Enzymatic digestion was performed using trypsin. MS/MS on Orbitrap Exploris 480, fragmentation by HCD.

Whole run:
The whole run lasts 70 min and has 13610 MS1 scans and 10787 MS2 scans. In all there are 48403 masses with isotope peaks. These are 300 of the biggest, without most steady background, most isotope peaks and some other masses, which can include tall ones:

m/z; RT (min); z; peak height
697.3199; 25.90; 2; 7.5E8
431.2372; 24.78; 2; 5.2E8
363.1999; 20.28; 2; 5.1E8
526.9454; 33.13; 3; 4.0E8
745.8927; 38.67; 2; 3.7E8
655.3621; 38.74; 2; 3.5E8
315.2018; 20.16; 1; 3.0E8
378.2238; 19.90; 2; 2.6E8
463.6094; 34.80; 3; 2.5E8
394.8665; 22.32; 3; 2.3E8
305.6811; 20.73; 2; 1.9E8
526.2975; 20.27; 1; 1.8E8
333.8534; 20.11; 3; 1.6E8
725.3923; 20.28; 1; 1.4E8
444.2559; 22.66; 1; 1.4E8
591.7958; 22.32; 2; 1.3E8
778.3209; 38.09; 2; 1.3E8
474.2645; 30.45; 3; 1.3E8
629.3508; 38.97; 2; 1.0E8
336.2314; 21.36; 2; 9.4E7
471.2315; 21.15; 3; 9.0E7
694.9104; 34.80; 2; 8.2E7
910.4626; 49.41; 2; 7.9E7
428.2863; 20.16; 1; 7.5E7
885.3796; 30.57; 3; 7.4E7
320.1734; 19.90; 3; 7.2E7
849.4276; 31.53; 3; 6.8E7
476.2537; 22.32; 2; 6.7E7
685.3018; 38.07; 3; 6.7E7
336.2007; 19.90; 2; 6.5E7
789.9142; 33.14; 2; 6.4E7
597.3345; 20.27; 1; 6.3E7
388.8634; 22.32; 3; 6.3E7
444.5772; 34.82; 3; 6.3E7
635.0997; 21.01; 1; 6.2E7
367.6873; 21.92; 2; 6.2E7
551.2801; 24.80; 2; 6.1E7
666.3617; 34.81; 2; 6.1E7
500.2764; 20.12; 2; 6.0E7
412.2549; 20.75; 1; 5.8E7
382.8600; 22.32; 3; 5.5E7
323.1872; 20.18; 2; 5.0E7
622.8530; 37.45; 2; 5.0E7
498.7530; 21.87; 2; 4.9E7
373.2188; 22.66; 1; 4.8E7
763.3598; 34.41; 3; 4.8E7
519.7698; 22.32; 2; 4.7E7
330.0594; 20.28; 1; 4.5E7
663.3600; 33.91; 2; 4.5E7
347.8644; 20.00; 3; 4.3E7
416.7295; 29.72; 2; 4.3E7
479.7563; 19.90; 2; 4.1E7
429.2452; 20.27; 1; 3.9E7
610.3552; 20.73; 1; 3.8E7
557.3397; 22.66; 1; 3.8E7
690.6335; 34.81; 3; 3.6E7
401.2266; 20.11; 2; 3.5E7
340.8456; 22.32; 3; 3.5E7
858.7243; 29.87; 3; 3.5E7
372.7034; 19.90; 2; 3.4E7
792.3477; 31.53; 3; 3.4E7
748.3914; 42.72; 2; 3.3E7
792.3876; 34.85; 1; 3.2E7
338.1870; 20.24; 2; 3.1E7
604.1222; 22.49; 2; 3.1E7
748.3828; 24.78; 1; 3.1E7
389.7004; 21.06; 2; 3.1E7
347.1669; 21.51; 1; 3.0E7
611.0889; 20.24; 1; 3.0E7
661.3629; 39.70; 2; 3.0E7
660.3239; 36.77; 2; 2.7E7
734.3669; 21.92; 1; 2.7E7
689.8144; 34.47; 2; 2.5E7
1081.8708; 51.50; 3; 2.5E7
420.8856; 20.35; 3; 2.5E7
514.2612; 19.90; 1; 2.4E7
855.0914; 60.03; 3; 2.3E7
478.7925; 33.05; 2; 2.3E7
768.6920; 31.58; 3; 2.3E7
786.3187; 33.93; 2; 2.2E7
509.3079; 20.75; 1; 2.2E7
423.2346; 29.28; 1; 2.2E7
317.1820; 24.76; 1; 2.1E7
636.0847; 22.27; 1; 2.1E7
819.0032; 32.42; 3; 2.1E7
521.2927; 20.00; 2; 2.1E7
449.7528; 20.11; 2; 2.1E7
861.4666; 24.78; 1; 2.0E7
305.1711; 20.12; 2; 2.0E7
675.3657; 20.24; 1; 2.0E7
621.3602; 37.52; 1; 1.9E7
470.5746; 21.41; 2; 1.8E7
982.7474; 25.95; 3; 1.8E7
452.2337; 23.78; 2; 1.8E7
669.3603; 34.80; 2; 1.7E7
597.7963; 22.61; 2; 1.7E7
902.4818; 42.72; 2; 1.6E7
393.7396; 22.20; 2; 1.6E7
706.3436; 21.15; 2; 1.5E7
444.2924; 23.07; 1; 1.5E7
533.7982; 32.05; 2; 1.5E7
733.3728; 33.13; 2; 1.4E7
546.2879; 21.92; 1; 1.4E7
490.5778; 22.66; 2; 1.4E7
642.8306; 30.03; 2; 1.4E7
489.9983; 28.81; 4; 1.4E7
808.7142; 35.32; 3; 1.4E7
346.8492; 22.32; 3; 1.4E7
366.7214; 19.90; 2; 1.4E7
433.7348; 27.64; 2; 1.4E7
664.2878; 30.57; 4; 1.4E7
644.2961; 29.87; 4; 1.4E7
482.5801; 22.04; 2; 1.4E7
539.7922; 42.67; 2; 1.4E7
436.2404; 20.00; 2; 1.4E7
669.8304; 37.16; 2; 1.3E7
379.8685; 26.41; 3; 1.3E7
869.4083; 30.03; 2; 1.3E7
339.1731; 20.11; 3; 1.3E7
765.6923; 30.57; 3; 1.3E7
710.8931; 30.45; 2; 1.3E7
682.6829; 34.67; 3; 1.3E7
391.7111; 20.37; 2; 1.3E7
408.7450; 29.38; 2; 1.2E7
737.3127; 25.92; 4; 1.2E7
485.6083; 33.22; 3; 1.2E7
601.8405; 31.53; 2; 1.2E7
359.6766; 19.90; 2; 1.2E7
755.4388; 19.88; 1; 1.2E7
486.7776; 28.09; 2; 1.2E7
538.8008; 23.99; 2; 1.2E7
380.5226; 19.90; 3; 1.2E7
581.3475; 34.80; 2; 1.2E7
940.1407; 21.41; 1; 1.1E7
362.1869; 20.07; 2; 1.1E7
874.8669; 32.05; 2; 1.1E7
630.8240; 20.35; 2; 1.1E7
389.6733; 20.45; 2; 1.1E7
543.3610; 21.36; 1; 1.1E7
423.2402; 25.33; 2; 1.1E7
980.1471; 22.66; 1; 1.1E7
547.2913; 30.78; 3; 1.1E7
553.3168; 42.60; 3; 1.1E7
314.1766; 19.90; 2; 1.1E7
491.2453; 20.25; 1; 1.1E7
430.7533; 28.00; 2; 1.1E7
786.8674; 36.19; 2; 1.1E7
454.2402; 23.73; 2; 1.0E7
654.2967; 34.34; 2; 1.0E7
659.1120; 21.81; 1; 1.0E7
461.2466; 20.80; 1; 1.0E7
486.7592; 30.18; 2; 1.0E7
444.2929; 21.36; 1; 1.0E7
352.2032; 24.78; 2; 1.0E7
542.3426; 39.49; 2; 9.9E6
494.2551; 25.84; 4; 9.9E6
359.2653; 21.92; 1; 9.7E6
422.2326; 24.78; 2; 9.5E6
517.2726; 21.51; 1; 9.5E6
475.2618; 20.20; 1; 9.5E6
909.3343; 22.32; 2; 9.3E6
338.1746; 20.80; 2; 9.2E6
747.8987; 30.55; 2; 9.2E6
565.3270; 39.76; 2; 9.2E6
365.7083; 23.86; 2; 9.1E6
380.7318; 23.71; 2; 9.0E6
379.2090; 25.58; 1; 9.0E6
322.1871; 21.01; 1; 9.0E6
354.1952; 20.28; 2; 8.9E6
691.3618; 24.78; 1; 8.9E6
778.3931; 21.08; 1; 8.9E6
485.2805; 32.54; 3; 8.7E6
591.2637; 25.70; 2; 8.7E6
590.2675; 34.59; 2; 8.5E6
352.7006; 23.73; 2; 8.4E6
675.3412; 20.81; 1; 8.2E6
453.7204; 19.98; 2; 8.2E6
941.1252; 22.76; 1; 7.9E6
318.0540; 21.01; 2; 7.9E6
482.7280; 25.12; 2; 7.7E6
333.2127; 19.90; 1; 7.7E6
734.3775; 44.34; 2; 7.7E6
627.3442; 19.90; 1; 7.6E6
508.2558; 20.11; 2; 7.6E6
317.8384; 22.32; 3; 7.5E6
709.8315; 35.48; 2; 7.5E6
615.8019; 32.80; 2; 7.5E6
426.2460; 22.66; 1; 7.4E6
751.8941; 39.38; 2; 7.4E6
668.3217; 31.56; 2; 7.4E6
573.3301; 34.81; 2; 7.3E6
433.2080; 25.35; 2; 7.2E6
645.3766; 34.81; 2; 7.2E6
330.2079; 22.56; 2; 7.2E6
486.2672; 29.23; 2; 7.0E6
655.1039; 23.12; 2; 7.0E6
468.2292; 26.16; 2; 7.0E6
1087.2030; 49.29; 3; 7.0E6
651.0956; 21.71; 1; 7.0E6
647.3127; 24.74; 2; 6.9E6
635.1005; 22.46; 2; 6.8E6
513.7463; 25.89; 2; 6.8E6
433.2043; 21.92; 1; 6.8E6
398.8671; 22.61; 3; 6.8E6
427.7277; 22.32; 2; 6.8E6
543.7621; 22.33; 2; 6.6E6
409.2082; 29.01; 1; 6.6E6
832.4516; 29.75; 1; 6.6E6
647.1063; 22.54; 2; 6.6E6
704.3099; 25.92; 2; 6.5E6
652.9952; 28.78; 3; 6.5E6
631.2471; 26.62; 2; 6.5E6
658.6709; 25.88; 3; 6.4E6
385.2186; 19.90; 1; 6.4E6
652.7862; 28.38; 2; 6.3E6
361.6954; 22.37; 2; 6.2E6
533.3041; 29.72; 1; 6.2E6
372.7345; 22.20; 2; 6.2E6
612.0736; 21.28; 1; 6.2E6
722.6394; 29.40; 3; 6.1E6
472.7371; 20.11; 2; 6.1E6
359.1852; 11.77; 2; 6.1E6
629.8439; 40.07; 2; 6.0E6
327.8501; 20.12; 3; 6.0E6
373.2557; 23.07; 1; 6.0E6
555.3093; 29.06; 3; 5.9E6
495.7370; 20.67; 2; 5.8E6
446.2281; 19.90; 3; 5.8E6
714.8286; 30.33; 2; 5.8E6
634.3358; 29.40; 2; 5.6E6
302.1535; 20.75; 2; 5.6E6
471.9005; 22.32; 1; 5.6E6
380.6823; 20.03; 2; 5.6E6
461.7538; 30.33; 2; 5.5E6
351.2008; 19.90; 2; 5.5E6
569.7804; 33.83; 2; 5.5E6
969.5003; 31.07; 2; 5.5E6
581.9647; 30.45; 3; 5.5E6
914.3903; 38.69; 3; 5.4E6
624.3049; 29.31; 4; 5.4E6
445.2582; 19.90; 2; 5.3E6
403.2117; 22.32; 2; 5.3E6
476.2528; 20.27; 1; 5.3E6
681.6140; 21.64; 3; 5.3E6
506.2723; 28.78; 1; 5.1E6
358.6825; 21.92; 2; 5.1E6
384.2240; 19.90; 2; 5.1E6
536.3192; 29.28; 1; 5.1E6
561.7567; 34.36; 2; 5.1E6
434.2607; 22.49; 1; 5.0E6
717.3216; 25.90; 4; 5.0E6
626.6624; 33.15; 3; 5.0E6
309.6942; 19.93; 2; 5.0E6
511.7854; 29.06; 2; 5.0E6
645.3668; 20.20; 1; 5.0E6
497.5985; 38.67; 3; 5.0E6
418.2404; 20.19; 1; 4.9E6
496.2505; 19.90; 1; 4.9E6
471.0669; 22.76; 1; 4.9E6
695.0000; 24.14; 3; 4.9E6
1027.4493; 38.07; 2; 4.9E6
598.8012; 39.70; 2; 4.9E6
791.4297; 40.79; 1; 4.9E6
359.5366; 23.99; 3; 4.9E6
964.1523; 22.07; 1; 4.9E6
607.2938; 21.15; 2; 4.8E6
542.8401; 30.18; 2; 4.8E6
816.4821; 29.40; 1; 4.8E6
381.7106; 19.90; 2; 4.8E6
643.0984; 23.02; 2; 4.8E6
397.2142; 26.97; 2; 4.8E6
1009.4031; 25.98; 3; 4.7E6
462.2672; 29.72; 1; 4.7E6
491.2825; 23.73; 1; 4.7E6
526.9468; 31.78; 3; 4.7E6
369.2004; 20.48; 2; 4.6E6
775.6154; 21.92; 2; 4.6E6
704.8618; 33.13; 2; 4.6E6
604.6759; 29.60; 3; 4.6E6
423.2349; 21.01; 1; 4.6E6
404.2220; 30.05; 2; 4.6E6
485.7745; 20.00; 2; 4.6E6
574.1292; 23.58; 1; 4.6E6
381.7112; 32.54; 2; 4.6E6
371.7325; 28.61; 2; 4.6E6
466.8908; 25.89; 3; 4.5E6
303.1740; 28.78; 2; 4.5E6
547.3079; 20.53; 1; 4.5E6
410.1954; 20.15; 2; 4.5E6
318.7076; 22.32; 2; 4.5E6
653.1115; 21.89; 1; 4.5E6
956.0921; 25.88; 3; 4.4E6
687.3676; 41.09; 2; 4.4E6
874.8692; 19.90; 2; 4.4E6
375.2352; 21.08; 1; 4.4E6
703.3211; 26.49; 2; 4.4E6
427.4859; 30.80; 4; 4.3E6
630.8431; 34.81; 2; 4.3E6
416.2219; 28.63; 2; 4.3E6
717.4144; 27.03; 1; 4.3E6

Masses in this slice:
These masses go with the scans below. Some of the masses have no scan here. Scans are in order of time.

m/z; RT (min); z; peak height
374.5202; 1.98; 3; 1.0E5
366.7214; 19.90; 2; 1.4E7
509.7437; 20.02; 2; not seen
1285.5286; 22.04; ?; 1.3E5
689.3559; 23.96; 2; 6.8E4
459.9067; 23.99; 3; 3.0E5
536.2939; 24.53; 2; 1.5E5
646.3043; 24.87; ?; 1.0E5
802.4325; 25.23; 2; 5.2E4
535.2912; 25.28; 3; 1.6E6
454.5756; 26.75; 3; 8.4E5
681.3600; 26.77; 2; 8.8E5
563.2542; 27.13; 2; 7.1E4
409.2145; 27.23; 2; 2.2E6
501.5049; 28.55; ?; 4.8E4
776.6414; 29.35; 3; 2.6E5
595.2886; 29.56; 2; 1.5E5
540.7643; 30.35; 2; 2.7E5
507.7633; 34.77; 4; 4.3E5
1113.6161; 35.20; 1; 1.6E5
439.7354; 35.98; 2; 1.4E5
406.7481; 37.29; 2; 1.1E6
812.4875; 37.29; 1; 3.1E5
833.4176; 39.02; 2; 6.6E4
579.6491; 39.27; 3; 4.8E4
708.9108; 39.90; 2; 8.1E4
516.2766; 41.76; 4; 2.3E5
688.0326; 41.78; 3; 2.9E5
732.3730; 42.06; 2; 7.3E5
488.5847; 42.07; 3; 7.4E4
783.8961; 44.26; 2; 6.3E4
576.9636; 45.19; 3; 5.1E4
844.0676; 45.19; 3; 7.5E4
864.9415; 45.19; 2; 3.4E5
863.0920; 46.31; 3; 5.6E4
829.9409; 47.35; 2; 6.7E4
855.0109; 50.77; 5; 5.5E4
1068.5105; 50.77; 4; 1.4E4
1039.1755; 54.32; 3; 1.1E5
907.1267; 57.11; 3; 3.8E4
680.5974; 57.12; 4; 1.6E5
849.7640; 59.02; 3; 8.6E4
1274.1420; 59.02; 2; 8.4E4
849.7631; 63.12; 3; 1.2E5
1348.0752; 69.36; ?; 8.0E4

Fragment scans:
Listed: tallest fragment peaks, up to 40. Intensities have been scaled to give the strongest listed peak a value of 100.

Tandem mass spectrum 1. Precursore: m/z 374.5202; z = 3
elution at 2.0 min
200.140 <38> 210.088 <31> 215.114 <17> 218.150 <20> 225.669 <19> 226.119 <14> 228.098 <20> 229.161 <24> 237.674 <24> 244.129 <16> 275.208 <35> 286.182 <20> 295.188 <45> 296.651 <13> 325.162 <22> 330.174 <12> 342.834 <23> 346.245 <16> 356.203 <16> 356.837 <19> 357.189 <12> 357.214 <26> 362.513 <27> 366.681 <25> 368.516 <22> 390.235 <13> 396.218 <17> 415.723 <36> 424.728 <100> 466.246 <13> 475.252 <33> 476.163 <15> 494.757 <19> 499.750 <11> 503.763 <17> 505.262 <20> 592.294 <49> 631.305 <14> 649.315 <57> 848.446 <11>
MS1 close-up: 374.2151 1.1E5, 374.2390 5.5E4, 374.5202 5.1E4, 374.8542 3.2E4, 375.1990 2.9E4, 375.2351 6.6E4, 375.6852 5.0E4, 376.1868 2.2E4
Plausible peptides:
* DGTGSDDKKAK - secure
What each peak is:
y2 218.15
y3 346.25
y4 2+ 237.67
y5 2+ 295.19
y7 2+ 396.22
y8 848.45
y8 2+ 424.73
y9 2+ 475.25
y10 2+ 503.76
y2-H2O 200.14
y4-NH3 2+ 229.16
y5-H2O 2+ 286.18
y8-H2O 2+ 415.72
y9-H2O 2+ 466.25
y10-H2O 2+ 494.76
parent-H2O 3+ 368.52
int DK 244.13

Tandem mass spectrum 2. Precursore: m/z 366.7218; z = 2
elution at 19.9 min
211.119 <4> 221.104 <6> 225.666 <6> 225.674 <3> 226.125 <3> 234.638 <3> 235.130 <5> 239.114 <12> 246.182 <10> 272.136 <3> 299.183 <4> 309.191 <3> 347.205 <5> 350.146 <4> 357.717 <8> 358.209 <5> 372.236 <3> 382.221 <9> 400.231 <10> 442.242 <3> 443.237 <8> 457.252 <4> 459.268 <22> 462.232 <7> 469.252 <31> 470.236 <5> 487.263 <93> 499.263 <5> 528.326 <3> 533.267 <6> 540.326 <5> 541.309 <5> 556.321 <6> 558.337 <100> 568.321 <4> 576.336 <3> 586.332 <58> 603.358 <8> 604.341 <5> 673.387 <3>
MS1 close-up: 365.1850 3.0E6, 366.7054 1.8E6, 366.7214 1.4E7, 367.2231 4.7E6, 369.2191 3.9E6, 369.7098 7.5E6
Plausible peptides:
* RAATSVK - secure
What each peak is:
y2 246.18
y6 576.34
b3 299.18
b4 400.23
b5 487.26
b6 586.33
b2-NH3 211.12
b4-H2O 382.22
b5-H2O 469.25
b5-NH3 470.24
b5-H2O 2+ 235.13
b6-H2O 568.32
a4 372.24
a5 459.27
a6 558.34
parent-H2O 2+ 357.72
parent-NH3 2+ 358.21

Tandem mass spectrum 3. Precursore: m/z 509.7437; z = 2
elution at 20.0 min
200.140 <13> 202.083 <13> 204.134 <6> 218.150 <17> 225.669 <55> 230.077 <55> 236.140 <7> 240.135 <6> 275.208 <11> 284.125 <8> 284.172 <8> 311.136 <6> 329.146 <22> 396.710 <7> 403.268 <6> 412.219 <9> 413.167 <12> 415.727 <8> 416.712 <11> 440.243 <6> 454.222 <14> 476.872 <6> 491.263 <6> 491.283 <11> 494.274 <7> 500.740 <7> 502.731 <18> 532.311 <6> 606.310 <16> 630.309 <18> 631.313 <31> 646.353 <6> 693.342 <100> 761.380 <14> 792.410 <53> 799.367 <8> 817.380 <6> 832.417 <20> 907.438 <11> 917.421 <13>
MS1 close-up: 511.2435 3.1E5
Plausible peptides:
* DAADNEAKGK - probable
What each peak is:
y2 204.13
y4 403.27
y5 532.31
y6 646.35
y7 761.38
y8 832.42
y8 2+ 416.71
parent-H2O 2+ 500.74

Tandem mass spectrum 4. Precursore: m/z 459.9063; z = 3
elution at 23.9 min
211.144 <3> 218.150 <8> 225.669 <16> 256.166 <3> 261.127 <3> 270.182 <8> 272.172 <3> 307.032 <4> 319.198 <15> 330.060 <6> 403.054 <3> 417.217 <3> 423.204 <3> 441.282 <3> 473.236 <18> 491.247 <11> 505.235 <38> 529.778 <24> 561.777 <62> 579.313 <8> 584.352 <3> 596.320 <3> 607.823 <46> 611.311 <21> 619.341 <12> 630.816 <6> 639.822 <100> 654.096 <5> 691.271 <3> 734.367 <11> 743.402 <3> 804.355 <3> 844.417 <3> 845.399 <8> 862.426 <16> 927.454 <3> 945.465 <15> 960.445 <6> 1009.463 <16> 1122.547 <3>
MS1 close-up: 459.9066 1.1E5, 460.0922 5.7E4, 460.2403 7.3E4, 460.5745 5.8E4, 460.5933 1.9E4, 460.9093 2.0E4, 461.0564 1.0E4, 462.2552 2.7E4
Plausible peptides:
* VGVIM[+15.9949]QDKGDTAK - secure
What each peak is:
y2 218.15
y3 319.20
y5 491.25
y6 619.34
y7 734.37
y8 862.43
y9 1009.46
y9 2+ 505.24
y10 1122.55
y10 2+ 561.78
y11 2+ 611.31
y12 2+ 639.82
b3 256.17
y5-H2O 473.24
y8-H2O 844.42
y8-NH3 845.40
y8-NH3 2+ 423.20
y9-CH4SO 945.47
y10-CH4SO 2+ 529.78
y11-CH4SO 2+ 579.31
y12-CH4SO 2+ 607.82
y12-H2O 2+ 630.82
b9-NH3 927.45
int IM[+15.9949] 261.13
int GVI 270.18
int GVIM[+15.9949] 417.22

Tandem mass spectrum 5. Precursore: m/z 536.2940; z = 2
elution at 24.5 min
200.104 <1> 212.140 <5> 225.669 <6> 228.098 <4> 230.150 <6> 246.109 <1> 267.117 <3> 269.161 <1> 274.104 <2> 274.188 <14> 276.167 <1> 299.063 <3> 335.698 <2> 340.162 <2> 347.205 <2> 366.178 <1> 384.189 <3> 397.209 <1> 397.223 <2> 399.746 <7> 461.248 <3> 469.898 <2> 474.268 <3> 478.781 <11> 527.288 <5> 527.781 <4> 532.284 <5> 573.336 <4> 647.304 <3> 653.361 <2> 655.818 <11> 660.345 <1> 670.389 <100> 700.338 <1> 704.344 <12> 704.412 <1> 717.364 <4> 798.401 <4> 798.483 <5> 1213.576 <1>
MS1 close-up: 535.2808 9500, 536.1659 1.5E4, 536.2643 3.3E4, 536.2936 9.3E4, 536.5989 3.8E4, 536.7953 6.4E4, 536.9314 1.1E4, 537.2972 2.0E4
Plausible peptides:
* DGTKPVAEVR - secure
What each peak is:
y2 274.19
y4 474.27
y5 573.34
y6 670.39
y6 2+ 335.70
y7 798.48
y7 2+ 399.75
y9 2+ 478.78
b3 274.10
b8 798.40
y6-NH3 653.36
b4-H2O 384.19
a3 246.11
parent-H2O 2+ 527.29
parent-NH3 2+ 527.78
int TK-H2O 212.14
int TK 230.15
int PVAE 397.21

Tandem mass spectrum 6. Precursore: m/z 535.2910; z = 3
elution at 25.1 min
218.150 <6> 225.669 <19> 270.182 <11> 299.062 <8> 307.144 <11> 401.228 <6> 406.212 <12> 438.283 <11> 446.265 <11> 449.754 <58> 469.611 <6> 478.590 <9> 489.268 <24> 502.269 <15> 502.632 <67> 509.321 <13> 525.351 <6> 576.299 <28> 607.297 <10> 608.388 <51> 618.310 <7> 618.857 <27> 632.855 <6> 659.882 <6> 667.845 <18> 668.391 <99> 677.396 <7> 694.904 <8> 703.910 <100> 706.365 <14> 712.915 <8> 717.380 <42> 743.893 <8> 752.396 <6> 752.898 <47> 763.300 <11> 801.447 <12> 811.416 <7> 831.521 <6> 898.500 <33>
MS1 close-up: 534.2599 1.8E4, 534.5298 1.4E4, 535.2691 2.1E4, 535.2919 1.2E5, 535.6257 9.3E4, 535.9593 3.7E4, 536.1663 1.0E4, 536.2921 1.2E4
Plausible peptides:
* VAVVRT[+79.9663]PPKSPSSAK - secure
What each peak is:
y2 218.15
y5 489.27
y6 576.30
y8 801.45
y8 2+ 401.23
y9 898.50
y9 2+ 449.75
y11 2+ 618.31
y12 2+ 667.85
y13 2+ 717.38
y13 3+ 478.59
y14 2+ 752.90
y14 3+ 502.27
b3 270.18
b5 525.35
b6 706.37
y12-H3PO4 2+ 618.86
y13-H3PO4 2+ 668.39
y14-H3PO4 2+ 703.91
y14-H2O 2+ 743.89
b6-H3PO4 608.39
parent-H3PO4 3+ 502.63

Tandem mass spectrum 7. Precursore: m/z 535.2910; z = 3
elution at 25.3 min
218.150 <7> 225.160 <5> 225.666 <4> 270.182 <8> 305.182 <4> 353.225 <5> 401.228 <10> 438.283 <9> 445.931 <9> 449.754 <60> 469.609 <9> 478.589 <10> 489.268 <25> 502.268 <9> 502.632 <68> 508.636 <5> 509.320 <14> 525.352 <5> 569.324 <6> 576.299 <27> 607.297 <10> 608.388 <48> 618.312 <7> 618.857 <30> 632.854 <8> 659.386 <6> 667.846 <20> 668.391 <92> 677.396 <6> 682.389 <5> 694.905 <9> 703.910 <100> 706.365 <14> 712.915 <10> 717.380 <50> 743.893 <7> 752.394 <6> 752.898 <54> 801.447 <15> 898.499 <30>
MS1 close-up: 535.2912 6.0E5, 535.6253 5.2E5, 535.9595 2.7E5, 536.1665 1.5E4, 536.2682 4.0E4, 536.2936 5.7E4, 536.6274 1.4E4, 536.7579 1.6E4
Same precursor as scan 6 and at about the same time. Recurring here: that scan's y9, y9 2+, y11 2+, y12 2+, y13 2+, y13 3+, y14 2+ and y14 3+.
Plausible peptides:
* VAVVRT[+79.9663]PPKSPSSAK - secure
What each peak is:
y2 218.15
y3 305.18
y5 489.27
y6 576.30
y8 801.45
y8 2+ 401.23
y9 898.50
y9 2+ 449.75
y11 2+ 618.31
y12 2+ 667.85
y13 2+ 717.38
y13 3+ 478.59
y14 2+ 752.90
y14 3+ 502.27
b3 270.18
b5 525.35
b6 706.37
y11-H3PO4 2+ 569.32
y12-H3PO4 2+ 618.86
y13-H3PO4 2+ 668.39
y14-H3PO4 2+ 703.91
y14-H2O 2+ 743.89
b6-H3PO4 608.39
b7-H3PO4 2+ 353.23
parent-H3PO4 3+ 502.63

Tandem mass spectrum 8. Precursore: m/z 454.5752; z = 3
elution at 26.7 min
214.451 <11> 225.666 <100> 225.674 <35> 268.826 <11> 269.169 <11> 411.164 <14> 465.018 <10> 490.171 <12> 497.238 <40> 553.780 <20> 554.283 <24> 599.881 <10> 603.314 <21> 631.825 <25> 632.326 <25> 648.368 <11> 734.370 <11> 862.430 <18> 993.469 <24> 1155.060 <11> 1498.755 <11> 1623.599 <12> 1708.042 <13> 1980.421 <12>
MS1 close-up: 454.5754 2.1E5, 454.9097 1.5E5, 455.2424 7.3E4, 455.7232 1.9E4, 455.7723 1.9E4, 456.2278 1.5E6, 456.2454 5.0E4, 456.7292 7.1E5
Against scan 4, this peptide measures about 15.99 Da lighter. The peaks in common include that scan's y7 and y8. Shifted by that mass, divided by the ion's charge: that scan's y9 to 993.47, y9 2+ to 497.24, y10 2+ to 553.78, y11 2+ to 603.31, y12 2+ to 631.83.
Plausible peptides:
* VGVIMQDKGDTAK - secure
What each peak is:
y7 734.37
y8 862.43
y9 993.47
y9 2+ 497.24
y10 2+ 553.78
y11 2+ 603.31
y12 2+ 631.83
y10 2+ 13C 554.28
y12 2+ 13C 632.33

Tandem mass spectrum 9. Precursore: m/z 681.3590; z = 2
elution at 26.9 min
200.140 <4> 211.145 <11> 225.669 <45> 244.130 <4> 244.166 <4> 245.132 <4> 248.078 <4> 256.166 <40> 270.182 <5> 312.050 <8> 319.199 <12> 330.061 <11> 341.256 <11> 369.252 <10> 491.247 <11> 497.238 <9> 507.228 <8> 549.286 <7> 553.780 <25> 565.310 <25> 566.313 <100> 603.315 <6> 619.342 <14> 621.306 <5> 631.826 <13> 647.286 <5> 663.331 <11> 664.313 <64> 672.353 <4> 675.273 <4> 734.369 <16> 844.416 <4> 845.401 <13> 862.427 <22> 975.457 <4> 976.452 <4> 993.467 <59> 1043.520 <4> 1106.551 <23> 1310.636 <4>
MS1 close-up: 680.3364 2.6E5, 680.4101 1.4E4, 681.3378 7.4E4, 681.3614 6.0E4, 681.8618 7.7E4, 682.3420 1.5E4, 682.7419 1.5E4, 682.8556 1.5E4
Same neutral mass as scan 8, at another charge and at about the same time. The peaks in common include scan 8's y7, y8, y9, y9 2+, y10 2+, y11 2+ and y12 2+.
Plausible peptides:
* VGVIMQDKGDTAK - secure
What each peak is:
y3 319.20
y5 491.25
y6 619.34
y7 734.37
y8 862.43
y9 993.47
y9 2+ 497.24
y10 1106.55
y10 2+ 553.78
y11 2+ 603.32
y12 2+ 631.83
b3 256.17
b4 369.25
b10 1043.52
y2-H2O 200.14
y8-H2O 844.42
y8-NH3 845.40
y9-H2O 975.46
a4 341.26
parent-H2O 2+ 672.35
int DK 244.13
int IM 245.13
int GVI 270.18
y9-H2O 13C 976.45

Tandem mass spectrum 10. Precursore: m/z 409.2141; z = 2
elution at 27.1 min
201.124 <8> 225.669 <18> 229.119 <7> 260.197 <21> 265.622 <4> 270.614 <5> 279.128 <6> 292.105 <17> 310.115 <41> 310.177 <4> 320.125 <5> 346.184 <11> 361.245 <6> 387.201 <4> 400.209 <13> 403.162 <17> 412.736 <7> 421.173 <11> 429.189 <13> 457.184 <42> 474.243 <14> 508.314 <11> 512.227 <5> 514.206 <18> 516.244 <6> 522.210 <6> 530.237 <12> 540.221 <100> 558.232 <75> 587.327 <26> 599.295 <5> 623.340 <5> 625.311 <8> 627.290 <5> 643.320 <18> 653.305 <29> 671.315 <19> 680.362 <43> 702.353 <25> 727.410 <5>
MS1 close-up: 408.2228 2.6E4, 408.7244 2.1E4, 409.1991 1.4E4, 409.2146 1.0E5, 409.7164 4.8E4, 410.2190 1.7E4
Plausible peptides:
* HGDFTIK - secure
What each peak is:
y2 260.20
y3 361.25
y4 508.31
y5 623.34
y6 680.36
b3 310.12
b4 457.18
b5 558.23
b6 671.32
b3-H2O 292.11
b5-H2O 540.22
b5-H2O 2+ 270.61
b6-H2O 653.31
a4 429.19
a5 530.24
a6 643.32
parent-H2O 2+ 400.21
int GDF 320.13
int GDFT 421.17

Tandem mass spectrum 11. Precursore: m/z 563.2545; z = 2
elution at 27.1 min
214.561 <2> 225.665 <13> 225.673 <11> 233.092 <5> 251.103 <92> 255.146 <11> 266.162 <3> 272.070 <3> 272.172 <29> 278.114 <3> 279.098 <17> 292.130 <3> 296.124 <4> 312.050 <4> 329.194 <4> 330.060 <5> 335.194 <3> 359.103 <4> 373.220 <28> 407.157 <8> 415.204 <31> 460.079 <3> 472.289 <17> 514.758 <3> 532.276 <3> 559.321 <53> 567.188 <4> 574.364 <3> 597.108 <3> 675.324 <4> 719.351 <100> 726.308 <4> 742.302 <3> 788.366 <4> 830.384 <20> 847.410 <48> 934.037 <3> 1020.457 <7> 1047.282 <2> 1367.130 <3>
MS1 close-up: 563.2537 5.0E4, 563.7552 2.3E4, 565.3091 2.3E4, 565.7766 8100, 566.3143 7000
Plausible peptides:
* DYQC[+57.0215]SVTPR - secure
What each peak is:
y2 272.17
y3 373.22
y4 472.29
y5 559.32
y6 719.35
y7 847.41
b2 279.10
b3 407.16
b4 567.19
y2-NH3 255.15
y7-NH3 830.38
y7-H2O 2+ 415.20
a2 251.10
int YQ 292.13

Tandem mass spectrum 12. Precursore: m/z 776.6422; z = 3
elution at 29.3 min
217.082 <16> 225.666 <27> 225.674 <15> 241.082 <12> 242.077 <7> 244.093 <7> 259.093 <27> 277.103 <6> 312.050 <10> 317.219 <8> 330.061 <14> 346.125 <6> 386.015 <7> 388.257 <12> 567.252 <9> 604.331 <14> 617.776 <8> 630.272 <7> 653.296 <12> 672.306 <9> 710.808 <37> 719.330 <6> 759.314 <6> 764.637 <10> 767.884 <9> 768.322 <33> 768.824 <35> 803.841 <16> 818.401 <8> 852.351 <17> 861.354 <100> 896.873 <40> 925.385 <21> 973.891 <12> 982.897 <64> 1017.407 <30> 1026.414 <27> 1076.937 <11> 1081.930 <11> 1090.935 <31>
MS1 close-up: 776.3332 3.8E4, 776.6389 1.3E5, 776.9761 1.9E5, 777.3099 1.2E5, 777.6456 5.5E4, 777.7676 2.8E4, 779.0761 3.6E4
Plausible peptides: none found

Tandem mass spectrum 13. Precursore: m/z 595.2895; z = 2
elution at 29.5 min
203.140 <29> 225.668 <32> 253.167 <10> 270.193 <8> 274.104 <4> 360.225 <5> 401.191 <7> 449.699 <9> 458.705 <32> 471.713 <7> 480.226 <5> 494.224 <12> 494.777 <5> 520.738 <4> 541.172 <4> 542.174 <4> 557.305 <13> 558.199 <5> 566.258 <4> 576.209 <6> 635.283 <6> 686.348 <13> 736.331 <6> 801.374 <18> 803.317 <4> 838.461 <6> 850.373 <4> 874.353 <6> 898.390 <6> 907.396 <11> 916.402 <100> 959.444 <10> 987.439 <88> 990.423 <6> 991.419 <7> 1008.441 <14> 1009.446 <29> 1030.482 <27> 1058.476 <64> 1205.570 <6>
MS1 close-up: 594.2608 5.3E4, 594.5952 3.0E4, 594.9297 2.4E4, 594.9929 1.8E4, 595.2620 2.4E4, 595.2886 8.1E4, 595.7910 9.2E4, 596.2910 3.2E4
Plausible peptides:
* IRTGEEDDAAI - secure
What each peak is:
y2 203.14
b2 270.19
b5 557.31
b6 686.35
b7 801.37
b7 2+ 401.19
b8 916.40
b8 2+ 458.71
b9 987.44
b9 2+ 494.22
b10 1058.48
b2-NH3 253.17
b8-H2O 898.39
b8-H2O 2+ 449.70
b10-H2O 2+ 520.74
a9 959.44
a10 1030.48

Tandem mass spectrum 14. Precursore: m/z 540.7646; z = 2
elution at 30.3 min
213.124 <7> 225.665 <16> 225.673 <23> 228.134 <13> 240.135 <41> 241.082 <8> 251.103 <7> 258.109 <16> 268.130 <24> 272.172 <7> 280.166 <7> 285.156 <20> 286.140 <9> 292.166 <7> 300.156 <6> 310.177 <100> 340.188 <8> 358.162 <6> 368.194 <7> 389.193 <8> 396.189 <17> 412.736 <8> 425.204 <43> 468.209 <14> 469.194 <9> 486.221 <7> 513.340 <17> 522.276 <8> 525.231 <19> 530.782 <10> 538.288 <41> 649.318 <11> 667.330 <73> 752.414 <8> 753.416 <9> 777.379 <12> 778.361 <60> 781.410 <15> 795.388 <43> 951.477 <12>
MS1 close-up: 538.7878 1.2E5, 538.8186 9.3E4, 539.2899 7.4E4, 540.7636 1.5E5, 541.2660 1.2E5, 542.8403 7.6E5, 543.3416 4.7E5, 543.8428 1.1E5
Plausible peptides:
* EGVQEIDYK - secure
What each peak is:
y2 310.18
y3 425.20
y4 538.29
y5 667.33
y6 795.39
y8 951.48
b3 286.14
y2-H2O 292.17
y5-H2O 649.32
y6-H2O 777.38
y6-NH3 778.36
y6-H2O 2+ 389.19
b3-H2O 268.13
b4-H2O 396.19
b5-H2O 525.23
int VQ 228.13
int QE 258.11
int GVQ 285.16
int EID 358.16
int QEID 486.22

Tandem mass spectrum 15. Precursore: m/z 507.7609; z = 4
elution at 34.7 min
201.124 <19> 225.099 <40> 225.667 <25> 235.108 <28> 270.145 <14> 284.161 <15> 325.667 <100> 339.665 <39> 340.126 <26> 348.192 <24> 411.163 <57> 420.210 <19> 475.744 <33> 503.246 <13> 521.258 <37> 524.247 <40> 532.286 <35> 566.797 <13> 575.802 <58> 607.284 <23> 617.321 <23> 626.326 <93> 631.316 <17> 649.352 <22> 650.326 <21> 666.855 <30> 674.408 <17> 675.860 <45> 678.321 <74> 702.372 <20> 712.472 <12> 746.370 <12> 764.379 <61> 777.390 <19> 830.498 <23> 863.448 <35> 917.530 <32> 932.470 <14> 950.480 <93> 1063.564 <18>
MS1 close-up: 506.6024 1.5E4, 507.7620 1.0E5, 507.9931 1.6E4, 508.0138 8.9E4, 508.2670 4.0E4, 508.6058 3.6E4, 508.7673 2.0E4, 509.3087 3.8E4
Plausible peptides:
* SHDALT[-18.0106]AVTSLSVDKTSGEK - favoured
* SHDALTAVT[-18.0106]SLSVDKTSGEK - outside chance
Too few site-determining ions to place the modification firmly.
What each peak is for the leading candidate:
y4 420.21
y5 521.26
y6 649.35
y7 764.38
y8 863.45
y9 950.48
y9 2+ 475.74
y10 1063.56
y10 2+ 532.29
y11 2+ 575.80
y12 2+ 626.33
y13 2+ 675.86
b2 225.10
b3 340.13
b4 411.16
b5 524.25
b6 607.28
b7 678.32
b7 2+ 339.67
b8 777.39
y5-H2O 503.25
y7-H2O 746.37
y9-H2O 932.47
y11-H2O 2+ 566.80
y12-H2O 2+ 617.32
y13-H2O 2+ 666.86
y14-H2O 2+ 702.37
a7 650.33
int VT 201.12

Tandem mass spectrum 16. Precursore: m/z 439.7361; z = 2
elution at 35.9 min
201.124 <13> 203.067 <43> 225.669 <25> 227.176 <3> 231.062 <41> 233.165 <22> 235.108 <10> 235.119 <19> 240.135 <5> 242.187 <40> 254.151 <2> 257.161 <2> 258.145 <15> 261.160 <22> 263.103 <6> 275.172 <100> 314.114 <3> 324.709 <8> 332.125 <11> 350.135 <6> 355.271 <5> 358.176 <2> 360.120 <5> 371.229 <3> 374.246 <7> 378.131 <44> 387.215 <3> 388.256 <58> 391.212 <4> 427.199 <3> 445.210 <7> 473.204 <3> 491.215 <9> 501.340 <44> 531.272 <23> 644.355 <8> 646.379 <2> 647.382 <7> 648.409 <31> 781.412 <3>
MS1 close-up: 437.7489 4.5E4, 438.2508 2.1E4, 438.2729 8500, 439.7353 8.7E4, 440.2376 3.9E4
Plausible peptides:
* DDFLIKQ - probable
What each peak is:
y2 275.17
y3 388.26
y4 501.34
y5 648.41
y5 2+ 324.71
b2 231.06
b3 378.13
b4 491.22
y2-H2O 257.16
y2-NH3 258.15
y3-NH3 371.23
b3-H2O 360.12
b4-H2O 473.20
a2 203.07
a3 350.14
int LI 227.18
int FL-CO 233.17
int DF-CO 235.11
int IK 242.19
int FL 261.16
int DF 263.10
int LIK 355.27
int FLI 374.25

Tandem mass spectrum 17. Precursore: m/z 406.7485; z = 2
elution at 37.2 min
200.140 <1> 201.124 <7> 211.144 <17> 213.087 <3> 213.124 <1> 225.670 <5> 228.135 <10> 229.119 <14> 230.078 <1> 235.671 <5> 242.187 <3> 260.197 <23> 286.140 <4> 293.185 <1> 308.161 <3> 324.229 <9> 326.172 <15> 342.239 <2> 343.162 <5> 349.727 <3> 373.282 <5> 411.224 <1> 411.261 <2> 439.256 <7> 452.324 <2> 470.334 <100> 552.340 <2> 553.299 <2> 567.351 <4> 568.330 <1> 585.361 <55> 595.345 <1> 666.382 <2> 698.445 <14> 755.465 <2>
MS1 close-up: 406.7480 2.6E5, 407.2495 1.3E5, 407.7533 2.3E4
Plausible peptides:
* GGLDPLLK - secure
What each peak is:
y2 260.20
y3 373.28
y4 470.33
y4 2+ 235.67
y5 585.36
y5 2+ 293.19
y6 698.45
y6 2+ 349.73
y7 755.47
b3 228.14
b4 343.16
b6 553.30
b7 666.38
y2-H2O 242.19
y4-H2O 452.32
y5-H2O 567.35
y5-NH3 568.33
a3 200.14
int LD-CO 201.12
int PL 211.14
int DP 213.09
int LD 229.12
int GLD 286.14
int PLL 324.23
int LDP 326.17
int LDPL 439.26

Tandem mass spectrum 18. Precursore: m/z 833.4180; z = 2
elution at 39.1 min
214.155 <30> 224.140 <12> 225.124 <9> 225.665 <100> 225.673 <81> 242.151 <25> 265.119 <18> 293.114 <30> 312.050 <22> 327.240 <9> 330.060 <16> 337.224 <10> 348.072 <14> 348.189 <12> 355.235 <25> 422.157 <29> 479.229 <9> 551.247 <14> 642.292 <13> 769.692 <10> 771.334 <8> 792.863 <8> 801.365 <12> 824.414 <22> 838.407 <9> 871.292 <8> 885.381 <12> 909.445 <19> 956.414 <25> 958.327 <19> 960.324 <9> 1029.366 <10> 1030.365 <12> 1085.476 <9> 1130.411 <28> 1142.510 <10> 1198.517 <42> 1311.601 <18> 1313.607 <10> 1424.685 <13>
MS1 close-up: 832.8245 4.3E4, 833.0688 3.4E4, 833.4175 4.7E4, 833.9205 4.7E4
Plausible peptides:
* QLLINQANEYMNSK - secure
What each peak is:
y3 348.19
y4 479.23
y5 642.29
y6 771.33
y7 885.38
y8 956.41
y10 1198.52
y11 1311.60
y12 1424.69
b2 242.15
b3 355.24
b2-H2O 224.14
b2-NH3 225.12
b3-H2O 337.22
a2 214.16
a3 327.24
parent-H2O 2+ 824.41

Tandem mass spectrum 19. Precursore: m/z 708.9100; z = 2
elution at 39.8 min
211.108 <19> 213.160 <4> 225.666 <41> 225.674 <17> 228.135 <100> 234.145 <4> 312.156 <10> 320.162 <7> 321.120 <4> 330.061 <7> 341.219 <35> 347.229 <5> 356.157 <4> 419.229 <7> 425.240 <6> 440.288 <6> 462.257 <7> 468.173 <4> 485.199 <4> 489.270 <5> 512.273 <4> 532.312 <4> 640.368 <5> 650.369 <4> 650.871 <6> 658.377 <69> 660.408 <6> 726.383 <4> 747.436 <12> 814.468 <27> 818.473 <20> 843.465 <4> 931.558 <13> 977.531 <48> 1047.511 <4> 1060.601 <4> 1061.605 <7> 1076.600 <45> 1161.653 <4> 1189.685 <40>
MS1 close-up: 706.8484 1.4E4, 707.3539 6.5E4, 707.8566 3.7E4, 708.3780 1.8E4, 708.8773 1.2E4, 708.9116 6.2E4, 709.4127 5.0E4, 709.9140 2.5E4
Plausible peptides: not identified

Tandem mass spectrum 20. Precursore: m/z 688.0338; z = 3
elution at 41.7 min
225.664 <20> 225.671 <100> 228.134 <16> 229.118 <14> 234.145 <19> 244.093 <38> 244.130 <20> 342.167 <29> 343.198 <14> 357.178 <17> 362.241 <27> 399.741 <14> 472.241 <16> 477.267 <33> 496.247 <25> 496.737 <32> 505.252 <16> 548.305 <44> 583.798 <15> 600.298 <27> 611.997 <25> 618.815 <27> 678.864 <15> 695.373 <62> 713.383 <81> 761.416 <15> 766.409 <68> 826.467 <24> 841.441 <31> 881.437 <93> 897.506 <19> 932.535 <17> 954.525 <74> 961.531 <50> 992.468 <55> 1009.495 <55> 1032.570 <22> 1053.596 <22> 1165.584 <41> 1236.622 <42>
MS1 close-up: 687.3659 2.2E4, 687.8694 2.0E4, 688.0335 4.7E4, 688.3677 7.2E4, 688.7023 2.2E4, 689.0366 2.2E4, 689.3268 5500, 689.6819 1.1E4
Plausible peptides:
* LDKDQLIAGVQDAFADKSK - secure
What each peak is:
y2 234.15
y3 362.24
y4 477.27
y5 548.31
y6 695.37
y7 766.41
y8 881.44
y9 1009.50
y9 2+ 505.25
y11 1165.58
y12 1236.62
y12 2+ 618.82
y17 3+ 612.00
b2 229.12
b4 472.24
b5 600.30
b6 713.38
b7 826.47
b8 897.51
b9 954.53
b10 1053.60
y9-NH3 992.47
y9-H2O 2+ 496.25
y9-NH3 2+ 496.74
int VQ 228.13
int DQ 244.09
int DK 244.13
int DQL 357.18

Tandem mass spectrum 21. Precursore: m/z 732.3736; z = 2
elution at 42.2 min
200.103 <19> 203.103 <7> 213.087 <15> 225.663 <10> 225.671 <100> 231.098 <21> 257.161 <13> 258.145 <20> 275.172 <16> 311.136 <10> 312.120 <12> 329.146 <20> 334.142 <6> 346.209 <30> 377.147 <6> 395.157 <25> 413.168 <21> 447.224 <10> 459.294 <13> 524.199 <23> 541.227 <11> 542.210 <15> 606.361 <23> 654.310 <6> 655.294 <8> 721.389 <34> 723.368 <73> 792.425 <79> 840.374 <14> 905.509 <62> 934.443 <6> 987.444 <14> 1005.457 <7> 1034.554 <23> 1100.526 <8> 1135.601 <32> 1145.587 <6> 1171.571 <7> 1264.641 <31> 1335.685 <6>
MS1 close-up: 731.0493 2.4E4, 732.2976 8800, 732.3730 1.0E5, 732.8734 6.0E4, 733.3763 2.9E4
Plausible peptides:
* QAETEIADFIAQK - secure
What each peak is:
y2 275.17
y3 346.21
y4 459.29
y5 606.36
y6 721.39
y7 792.43
y8 905.51
y9 1034.55
y10 1135.60
y11 1264.64
y12 1335.69
b2 200.10
b3 329.15
b9 1005.46
y2-H2O 257.16
y2-NH3 258.15
b3-H2O 311.14
b3-NH3 312.12
b4-NH3 413.17
b5-H2O 541.23
b5-NH3 542.21
b6-H2O 654.31
b6-NH3 655.29
b8-H2O 840.37
b9-H2O 987.44
b10-H2O 1100.53
b11-H2O 1171.57
parent-H2O 2+ 723.37
int ET-CO 203.10
int ET-H2O 213.09
int ET 231.10
int ADF 334.14
int IADF 447.22

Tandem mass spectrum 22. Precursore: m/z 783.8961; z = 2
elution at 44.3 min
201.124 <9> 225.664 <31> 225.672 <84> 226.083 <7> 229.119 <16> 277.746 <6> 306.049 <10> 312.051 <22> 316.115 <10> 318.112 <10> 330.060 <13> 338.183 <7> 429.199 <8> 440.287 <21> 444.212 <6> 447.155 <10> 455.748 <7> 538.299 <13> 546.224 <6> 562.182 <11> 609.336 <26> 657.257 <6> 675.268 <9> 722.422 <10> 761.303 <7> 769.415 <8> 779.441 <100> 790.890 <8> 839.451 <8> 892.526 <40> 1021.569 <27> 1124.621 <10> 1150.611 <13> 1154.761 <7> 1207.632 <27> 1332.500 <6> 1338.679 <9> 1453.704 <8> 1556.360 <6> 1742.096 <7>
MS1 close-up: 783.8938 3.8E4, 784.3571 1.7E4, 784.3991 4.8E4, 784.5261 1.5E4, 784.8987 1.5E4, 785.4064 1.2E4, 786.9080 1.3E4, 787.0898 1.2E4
Plausible peptides:
* IDMGEEIGLATVYR - secure
What each peak is:
y2 338.18
y4 538.30
y5 609.34
y6 722.42
y7 779.44
y8 892.53
y9 1021.57
y10 1150.61
y11 1207.63
y12 1338.68
y13 1453.70
b2 229.12
b5 546.22
b6 675.27
b6-H2O 657.26
a2 201.12
int GEE 316.12
int MGE 318.11
int GEEI 429.20
int MGEE 447.16

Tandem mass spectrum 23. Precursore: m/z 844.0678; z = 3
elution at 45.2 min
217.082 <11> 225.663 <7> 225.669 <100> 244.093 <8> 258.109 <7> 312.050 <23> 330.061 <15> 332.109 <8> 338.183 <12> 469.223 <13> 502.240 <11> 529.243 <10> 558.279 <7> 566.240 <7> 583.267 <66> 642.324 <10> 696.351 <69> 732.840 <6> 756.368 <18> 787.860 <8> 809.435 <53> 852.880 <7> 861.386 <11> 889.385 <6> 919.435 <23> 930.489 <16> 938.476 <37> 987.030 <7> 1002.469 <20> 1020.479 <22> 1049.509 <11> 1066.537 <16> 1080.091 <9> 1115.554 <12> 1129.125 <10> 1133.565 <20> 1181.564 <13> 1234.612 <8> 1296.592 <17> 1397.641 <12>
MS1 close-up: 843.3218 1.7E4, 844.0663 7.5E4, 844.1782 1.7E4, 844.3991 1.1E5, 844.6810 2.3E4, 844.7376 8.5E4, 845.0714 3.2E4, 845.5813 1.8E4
Plausible peptides:
* LYDHLNYTLTDDQELINMYR - secure
What each peak is:
y2 338.18
y3 469.22
y4 583.27
y5 696.35
y6 809.44
y7 938.48
y8 1066.54
y9 1181.56
y10 1296.59
y11 1397.64
b4 529.24
b5 642.32
b6 756.37
b7 919.44
b8 1020.48
b9 1133.57
b10 1234.61
b12 2+ 732.84
b14 2+ 861.39
y4-NH3 566.24
y8-NH3 1049.51
b8-H2O 1002.47
b9-H2O 1115.55
b9-H2O 2+ 558.28
b13-H2O 2+ 787.86
b14-NH3 2+ 852.88
int TD 217.08
int DQ 244.09
int QE 258.11
int TDD 332.11

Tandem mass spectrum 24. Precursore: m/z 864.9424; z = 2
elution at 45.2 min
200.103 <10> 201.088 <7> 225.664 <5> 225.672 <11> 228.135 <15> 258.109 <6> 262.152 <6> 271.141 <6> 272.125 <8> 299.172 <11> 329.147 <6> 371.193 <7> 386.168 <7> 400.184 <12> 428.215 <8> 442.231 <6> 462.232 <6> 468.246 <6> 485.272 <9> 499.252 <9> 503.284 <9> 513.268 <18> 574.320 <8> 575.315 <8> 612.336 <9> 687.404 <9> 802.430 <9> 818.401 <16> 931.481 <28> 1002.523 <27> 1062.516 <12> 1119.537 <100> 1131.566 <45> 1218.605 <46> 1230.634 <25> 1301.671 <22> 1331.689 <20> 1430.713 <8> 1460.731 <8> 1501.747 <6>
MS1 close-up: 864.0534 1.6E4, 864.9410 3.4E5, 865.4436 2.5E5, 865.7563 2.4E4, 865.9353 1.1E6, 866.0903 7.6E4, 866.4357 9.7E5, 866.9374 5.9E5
Plausible peptides:
* LNAEAVEALNELAESR - secure
What each peak is:
y2 262.15
y4 462.23
y5 575.32
y7 818.40
y8 931.48
y9 1002.52
y10 1131.57
y11 1230.63
y12 1301.67
y13 1430.71
y14 1501.75
b2 228.14
b3 299.17
b4 428.22
b5 499.25
int AE 201.09
int AEA 272.13
int AEAV 371.19
int NAEA 386.17
Likely also present: AAGAELVGMEDLADQIK [z=2] - b3 200.10, b4 271.14, b5 400.18, y4 503.28, b6 513.27, y5 574.32, b7 612.34, y6 687.40, y7 802.43, y9 1062.52, y10 1119.54, y11 1218.61, y12 1331.69, y13 1460.73

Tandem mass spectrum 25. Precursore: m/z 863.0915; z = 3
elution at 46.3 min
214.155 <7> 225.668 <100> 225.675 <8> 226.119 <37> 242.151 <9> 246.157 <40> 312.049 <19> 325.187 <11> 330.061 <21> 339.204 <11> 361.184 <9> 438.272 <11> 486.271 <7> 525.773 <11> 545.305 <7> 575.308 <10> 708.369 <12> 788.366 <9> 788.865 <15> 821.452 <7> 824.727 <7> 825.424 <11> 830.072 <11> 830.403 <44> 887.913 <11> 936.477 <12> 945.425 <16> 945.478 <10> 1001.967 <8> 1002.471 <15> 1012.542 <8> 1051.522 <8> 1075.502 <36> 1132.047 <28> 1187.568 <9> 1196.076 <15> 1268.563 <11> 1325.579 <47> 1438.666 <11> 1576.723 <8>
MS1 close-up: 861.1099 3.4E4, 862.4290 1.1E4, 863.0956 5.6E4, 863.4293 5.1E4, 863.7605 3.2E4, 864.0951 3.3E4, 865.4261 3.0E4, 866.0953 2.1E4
Plausible peptides:
* VPQIFIDAQHIGGC[+57.0215]DDLYALDAR - secure
What each peak is:
y2 246.16
y3 361.18
y5 545.31
y6 708.37
y7 821.45
y8 936.48
y11 1268.56
y12 1325.58
y13 1438.67
y14 2+ 788.37
y16 2+ 887.91
y17 2+ 945.43
y18 2+ 1001.97
y19 2+ 1075.50
y20 2+ 1132.05
y21 2+ 1196.08
y22 3+ 830.07
b3 325.19
b4 438.27
b9 1012.54
b10 2+ 575.31
y21-NH3 2+ 1187.57
int QI-CO 214.16
int PQ 226.12
int QI 242.15
int PQI 339.20
int PQIF 486.27
y14 2+ 13C 788.87
y18 2+ 13C 1002.47

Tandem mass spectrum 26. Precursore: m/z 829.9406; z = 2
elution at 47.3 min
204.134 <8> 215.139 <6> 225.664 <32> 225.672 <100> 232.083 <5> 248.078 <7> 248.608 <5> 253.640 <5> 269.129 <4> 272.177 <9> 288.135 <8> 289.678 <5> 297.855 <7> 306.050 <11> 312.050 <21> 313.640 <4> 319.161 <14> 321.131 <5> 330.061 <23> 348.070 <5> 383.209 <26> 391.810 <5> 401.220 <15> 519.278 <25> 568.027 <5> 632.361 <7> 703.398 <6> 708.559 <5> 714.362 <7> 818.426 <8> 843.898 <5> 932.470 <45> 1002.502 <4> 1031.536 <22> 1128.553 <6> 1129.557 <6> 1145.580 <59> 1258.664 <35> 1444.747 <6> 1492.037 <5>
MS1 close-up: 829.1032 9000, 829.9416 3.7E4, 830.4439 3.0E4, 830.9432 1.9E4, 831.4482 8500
Plausible peptides:
* LTWLNVNDALSIDGK - secure
What each peak is:
y2 204.13
y3 319.16
y5 519.28
y6 632.36
y7 703.40
y8 818.43
y9 932.47
y10 1031.54
y11 1145.58
y12 1258.66
y13 1444.75
b2 215.14
b3 401.22
y11-NH3 1128.55
y13-NH3 2+ 714.36
b3-H2O 383.21
int TW 288.14
y11-NH3 13C 1129.56

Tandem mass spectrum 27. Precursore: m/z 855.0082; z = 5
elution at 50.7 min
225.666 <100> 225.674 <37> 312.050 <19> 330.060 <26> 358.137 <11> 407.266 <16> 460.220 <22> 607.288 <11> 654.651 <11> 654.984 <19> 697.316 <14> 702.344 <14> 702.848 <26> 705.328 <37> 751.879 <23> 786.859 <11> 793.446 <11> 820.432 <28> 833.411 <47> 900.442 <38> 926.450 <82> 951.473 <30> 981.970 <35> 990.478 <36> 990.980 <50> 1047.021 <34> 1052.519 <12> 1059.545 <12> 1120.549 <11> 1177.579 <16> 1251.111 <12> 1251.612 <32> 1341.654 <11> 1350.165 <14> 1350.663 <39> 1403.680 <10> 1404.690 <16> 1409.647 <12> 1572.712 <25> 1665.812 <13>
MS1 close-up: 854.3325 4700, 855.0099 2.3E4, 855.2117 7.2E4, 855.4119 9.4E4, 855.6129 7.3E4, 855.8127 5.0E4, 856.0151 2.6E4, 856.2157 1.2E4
Plausible peptides:
* INELAHAAMTNQDYPTFNFLQWYVSEQHEEEKLFK - secure
What each peak is:
y3 407.27
y6 793.45
y8 1059.55
y11 1403.68
y11 2+ 702.34
y12 2+ 751.88
y13 1665.81
y13 2+ 833.41
y14 2+ 926.45
y15 2+ 990.48
y16 2+ 1047.02
y17 2+ 1120.55
y18 2+ 1177.58
y19 2+ 1251.11
y21 2+ 1350.17
y21 3+ 900.44
b8 820.43
b9 951.47
b10 1052.52
b13 1409.65
b13 2+ 705.33
b14 1572.71
b14 2+ 786.86
y15-NH3 2+ 981.97
y21-NH3 2+ 1341.65
int NQD 358.14
int PTFN 460.22
int PTFNF 607.29
y15 2+ 13C 990.98
y19 2+ 13C 1251.61
y21 2+ 13C 1350.66
y11 13C 1404.69

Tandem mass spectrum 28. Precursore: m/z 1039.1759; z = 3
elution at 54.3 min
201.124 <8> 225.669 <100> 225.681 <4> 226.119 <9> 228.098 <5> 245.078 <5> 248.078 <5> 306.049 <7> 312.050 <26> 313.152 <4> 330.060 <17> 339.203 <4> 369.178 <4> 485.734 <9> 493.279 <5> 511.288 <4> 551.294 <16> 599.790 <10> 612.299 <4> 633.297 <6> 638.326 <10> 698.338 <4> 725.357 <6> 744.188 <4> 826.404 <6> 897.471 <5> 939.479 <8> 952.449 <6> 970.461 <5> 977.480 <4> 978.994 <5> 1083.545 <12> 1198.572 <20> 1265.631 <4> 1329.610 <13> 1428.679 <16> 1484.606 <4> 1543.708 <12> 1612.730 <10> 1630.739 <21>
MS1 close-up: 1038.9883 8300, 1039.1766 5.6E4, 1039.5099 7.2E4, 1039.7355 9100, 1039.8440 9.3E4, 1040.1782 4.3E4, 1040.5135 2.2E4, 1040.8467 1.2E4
Plausible peptides:
* HLSNVSSTGSIDMVDSPQLATLADEVSASLA - probable
What each peak is:
b5 551.29
b6 638.33
b7 725.36
b8 826.40
b10 970.46
b10 2+ 485.73
b11 1083.55
b12 1198.57
b12 2+ 599.79
b13 1329.61
b14 1428.68
b15 1543.71
b16 1630.74
b10-H2O 952.45
b16-H2O 1612.73
int LS 201.12
int PQ 226.12
int DE 245.08
int SPQ 313.15
int PQL 339.20
int PQLAT 511.29

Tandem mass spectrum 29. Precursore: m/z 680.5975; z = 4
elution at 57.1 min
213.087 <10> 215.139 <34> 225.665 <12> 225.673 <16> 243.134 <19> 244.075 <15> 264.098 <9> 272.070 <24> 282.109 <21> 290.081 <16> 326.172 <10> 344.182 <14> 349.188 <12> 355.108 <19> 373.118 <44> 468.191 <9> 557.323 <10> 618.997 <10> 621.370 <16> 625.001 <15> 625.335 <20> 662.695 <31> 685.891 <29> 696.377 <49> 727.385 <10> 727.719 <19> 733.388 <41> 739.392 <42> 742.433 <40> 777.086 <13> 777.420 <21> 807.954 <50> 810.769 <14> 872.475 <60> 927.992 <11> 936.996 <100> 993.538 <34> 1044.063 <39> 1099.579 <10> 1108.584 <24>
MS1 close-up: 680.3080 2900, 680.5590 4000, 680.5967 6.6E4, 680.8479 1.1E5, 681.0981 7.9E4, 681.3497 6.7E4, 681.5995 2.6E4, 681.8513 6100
Plausible peptides:
* EC[+57.0215]TLETLEEMLEKLEVVVNERR - secure
What each peak is:
y9 2+ 557.32
y10 2+ 621.37
y11 2+ 685.89
y12 2+ 742.43
y13 2+ 807.95
y14 2+ 872.48
y15 2+ 937.00
y15 3+ 625.00
y16 2+ 993.54
y16 3+ 662.70
y17 2+ 1044.06
y17 3+ 696.38
y18 2+ 1108.58
y18 3+ 739.39
y19 3+ 777.09
y20 3+ 810.77
b2 290.08
y15-H2O 2+ 927.99
y18-H2O 2+ 1099.58
b2-H2O 272.07
b3-H2O 373.12
int TL 215.14
int LE 243.13
int TLE-H2O 326.17
int TLE 344.18
y15 3+ 13C 625.34
y19 3+ 13C 777.42

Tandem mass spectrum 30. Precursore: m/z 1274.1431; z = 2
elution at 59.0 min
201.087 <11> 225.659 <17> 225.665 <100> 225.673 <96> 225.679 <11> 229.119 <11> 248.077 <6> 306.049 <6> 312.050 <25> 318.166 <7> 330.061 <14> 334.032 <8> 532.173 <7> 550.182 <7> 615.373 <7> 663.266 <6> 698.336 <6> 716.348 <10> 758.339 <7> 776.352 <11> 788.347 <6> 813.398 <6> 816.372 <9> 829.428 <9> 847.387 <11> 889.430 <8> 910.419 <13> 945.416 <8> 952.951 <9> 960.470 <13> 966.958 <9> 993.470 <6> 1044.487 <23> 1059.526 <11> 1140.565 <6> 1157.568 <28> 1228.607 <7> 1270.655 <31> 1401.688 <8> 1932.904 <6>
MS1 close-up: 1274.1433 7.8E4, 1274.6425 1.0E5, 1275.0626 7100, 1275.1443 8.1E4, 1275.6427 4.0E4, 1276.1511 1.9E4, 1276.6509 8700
Plausible peptides:
* SEKIDNEEVLIMSESDILAIVEA - probable
What each peak is:
y3 318.17
y6 615.37
b7 816.37
b8 945.42
b9 1044.49
b10 1157.57
b11 1270.66
b12 1401.69
b16 2+ 910.42
b17 1932.90
b17 2+ 966.96
y2-H2O 201.09

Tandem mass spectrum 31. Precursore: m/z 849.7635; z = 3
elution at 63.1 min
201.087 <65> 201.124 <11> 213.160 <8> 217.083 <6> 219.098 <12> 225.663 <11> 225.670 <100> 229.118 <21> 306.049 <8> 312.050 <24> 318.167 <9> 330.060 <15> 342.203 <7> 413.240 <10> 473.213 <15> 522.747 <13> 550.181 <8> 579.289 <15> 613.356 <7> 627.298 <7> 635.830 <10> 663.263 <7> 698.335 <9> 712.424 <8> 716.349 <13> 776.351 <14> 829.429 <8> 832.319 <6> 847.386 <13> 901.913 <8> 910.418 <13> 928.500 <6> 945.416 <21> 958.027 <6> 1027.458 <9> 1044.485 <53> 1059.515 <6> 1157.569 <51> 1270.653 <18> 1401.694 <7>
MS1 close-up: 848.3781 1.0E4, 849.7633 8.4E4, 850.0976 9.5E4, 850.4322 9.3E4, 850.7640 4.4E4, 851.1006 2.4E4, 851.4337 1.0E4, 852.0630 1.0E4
The same neutral mass as scan 30, in a different charge state, but 4 min later. Recurring here: scan 30's b8, b9, b10, b11, b12, b16 2+ and y3.
Plausible peptides:
* SEKIDNEEVLIMSESDILAIVEA - probable
What each peak is:
y2 219.10
y3 318.17
b2 217.08
b8 945.42
b8 2+ 473.21
b9 1044.49
b9 2+ 522.75
b10 1157.57
b10 2+ 579.29
b11 1270.65
b11 2+ 635.83
b12 1401.69
b16 2+ 910.42
y2-H2O 201.09
y4-H2O 413.24
b9-NH3 1027.46
b16-NH3 2+ 901.91
int ID-CO 201.12
int VL 213.16
int ID 229.12
int EVL 342.20

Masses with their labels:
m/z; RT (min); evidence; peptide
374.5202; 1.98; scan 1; DGTGSDDKKAK
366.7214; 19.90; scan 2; RAATSVK
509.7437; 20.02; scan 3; DAADNEAKGK
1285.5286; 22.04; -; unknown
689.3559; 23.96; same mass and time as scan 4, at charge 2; VGVIM[+15.9949]QDKGDTAK
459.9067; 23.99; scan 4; VGVIM[+15.9949]QDKGDTAK
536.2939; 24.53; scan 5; DGTKPVAEVR
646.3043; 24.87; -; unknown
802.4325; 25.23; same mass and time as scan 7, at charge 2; VAVVRT[+79.9663]PPKSPSSAK
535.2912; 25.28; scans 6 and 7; VAVVRT[+79.9663]PPKSPSSAK
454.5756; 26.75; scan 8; VGVIMQDKGDTAK
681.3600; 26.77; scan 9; VGVIMQDKGDTAK
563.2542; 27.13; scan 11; DYQC[+57.0215]SVTPR
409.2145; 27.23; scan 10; HGDFTIK
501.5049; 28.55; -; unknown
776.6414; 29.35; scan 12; unknown
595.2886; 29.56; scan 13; IRTGEEDDAAI
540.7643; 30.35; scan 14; EGVQEIDYK
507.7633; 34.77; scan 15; SHDALT[-18.0106]AVTSLSVDKTSGEK (uncertain)
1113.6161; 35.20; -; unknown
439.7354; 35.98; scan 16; DDFLIKQ
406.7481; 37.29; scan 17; GGLDPLLK
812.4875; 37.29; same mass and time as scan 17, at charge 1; GGLDPLLK
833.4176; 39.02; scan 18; QLLINQANEYMNSK
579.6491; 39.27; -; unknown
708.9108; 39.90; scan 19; unknown
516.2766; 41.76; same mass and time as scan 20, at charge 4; LDKDQLIAGVQDAFADKSK
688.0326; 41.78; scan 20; LDKDQLIAGVQDAFADKSK
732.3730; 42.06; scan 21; QAETEIADFIAQK
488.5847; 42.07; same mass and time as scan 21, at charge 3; QAETEIADFIAQK
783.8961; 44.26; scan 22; IDMGEEIGLATVYR
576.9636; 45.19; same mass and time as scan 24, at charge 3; LNAEAVEALNELAESR
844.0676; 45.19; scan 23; LYDHLNYTLTDDQELINMYR
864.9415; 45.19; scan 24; LNAEAVEALNELAESR
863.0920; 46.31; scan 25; VPQIFIDAQHIGGC[+57.0215]DDLYALDAR
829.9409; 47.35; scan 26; LTWLNVNDALSIDGK
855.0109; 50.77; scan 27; INELAHAAMTNQDYPTFNFLQWYVSEQHEEEKLFK
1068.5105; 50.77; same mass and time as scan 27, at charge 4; INELAHAAMTNQDYPTFNFLQWYVSEQHEEEKLFK
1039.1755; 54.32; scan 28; HLSNVSSTGSIDMVDSPQLATLADEVSASLA
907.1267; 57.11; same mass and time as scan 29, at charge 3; EC[+57.0215]TLETLEEMLEKLEVVVNERR
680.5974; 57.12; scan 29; EC[+57.0215]TLETLEEMLEKLEVVVNERR
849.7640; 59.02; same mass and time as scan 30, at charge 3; SEKIDNEEVLIMSESDILAIVEA
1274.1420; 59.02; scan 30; SEKIDNEEVLIMSESDILAIVEA
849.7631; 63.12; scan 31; SEKIDNEEVLIMSESDILAIVEA
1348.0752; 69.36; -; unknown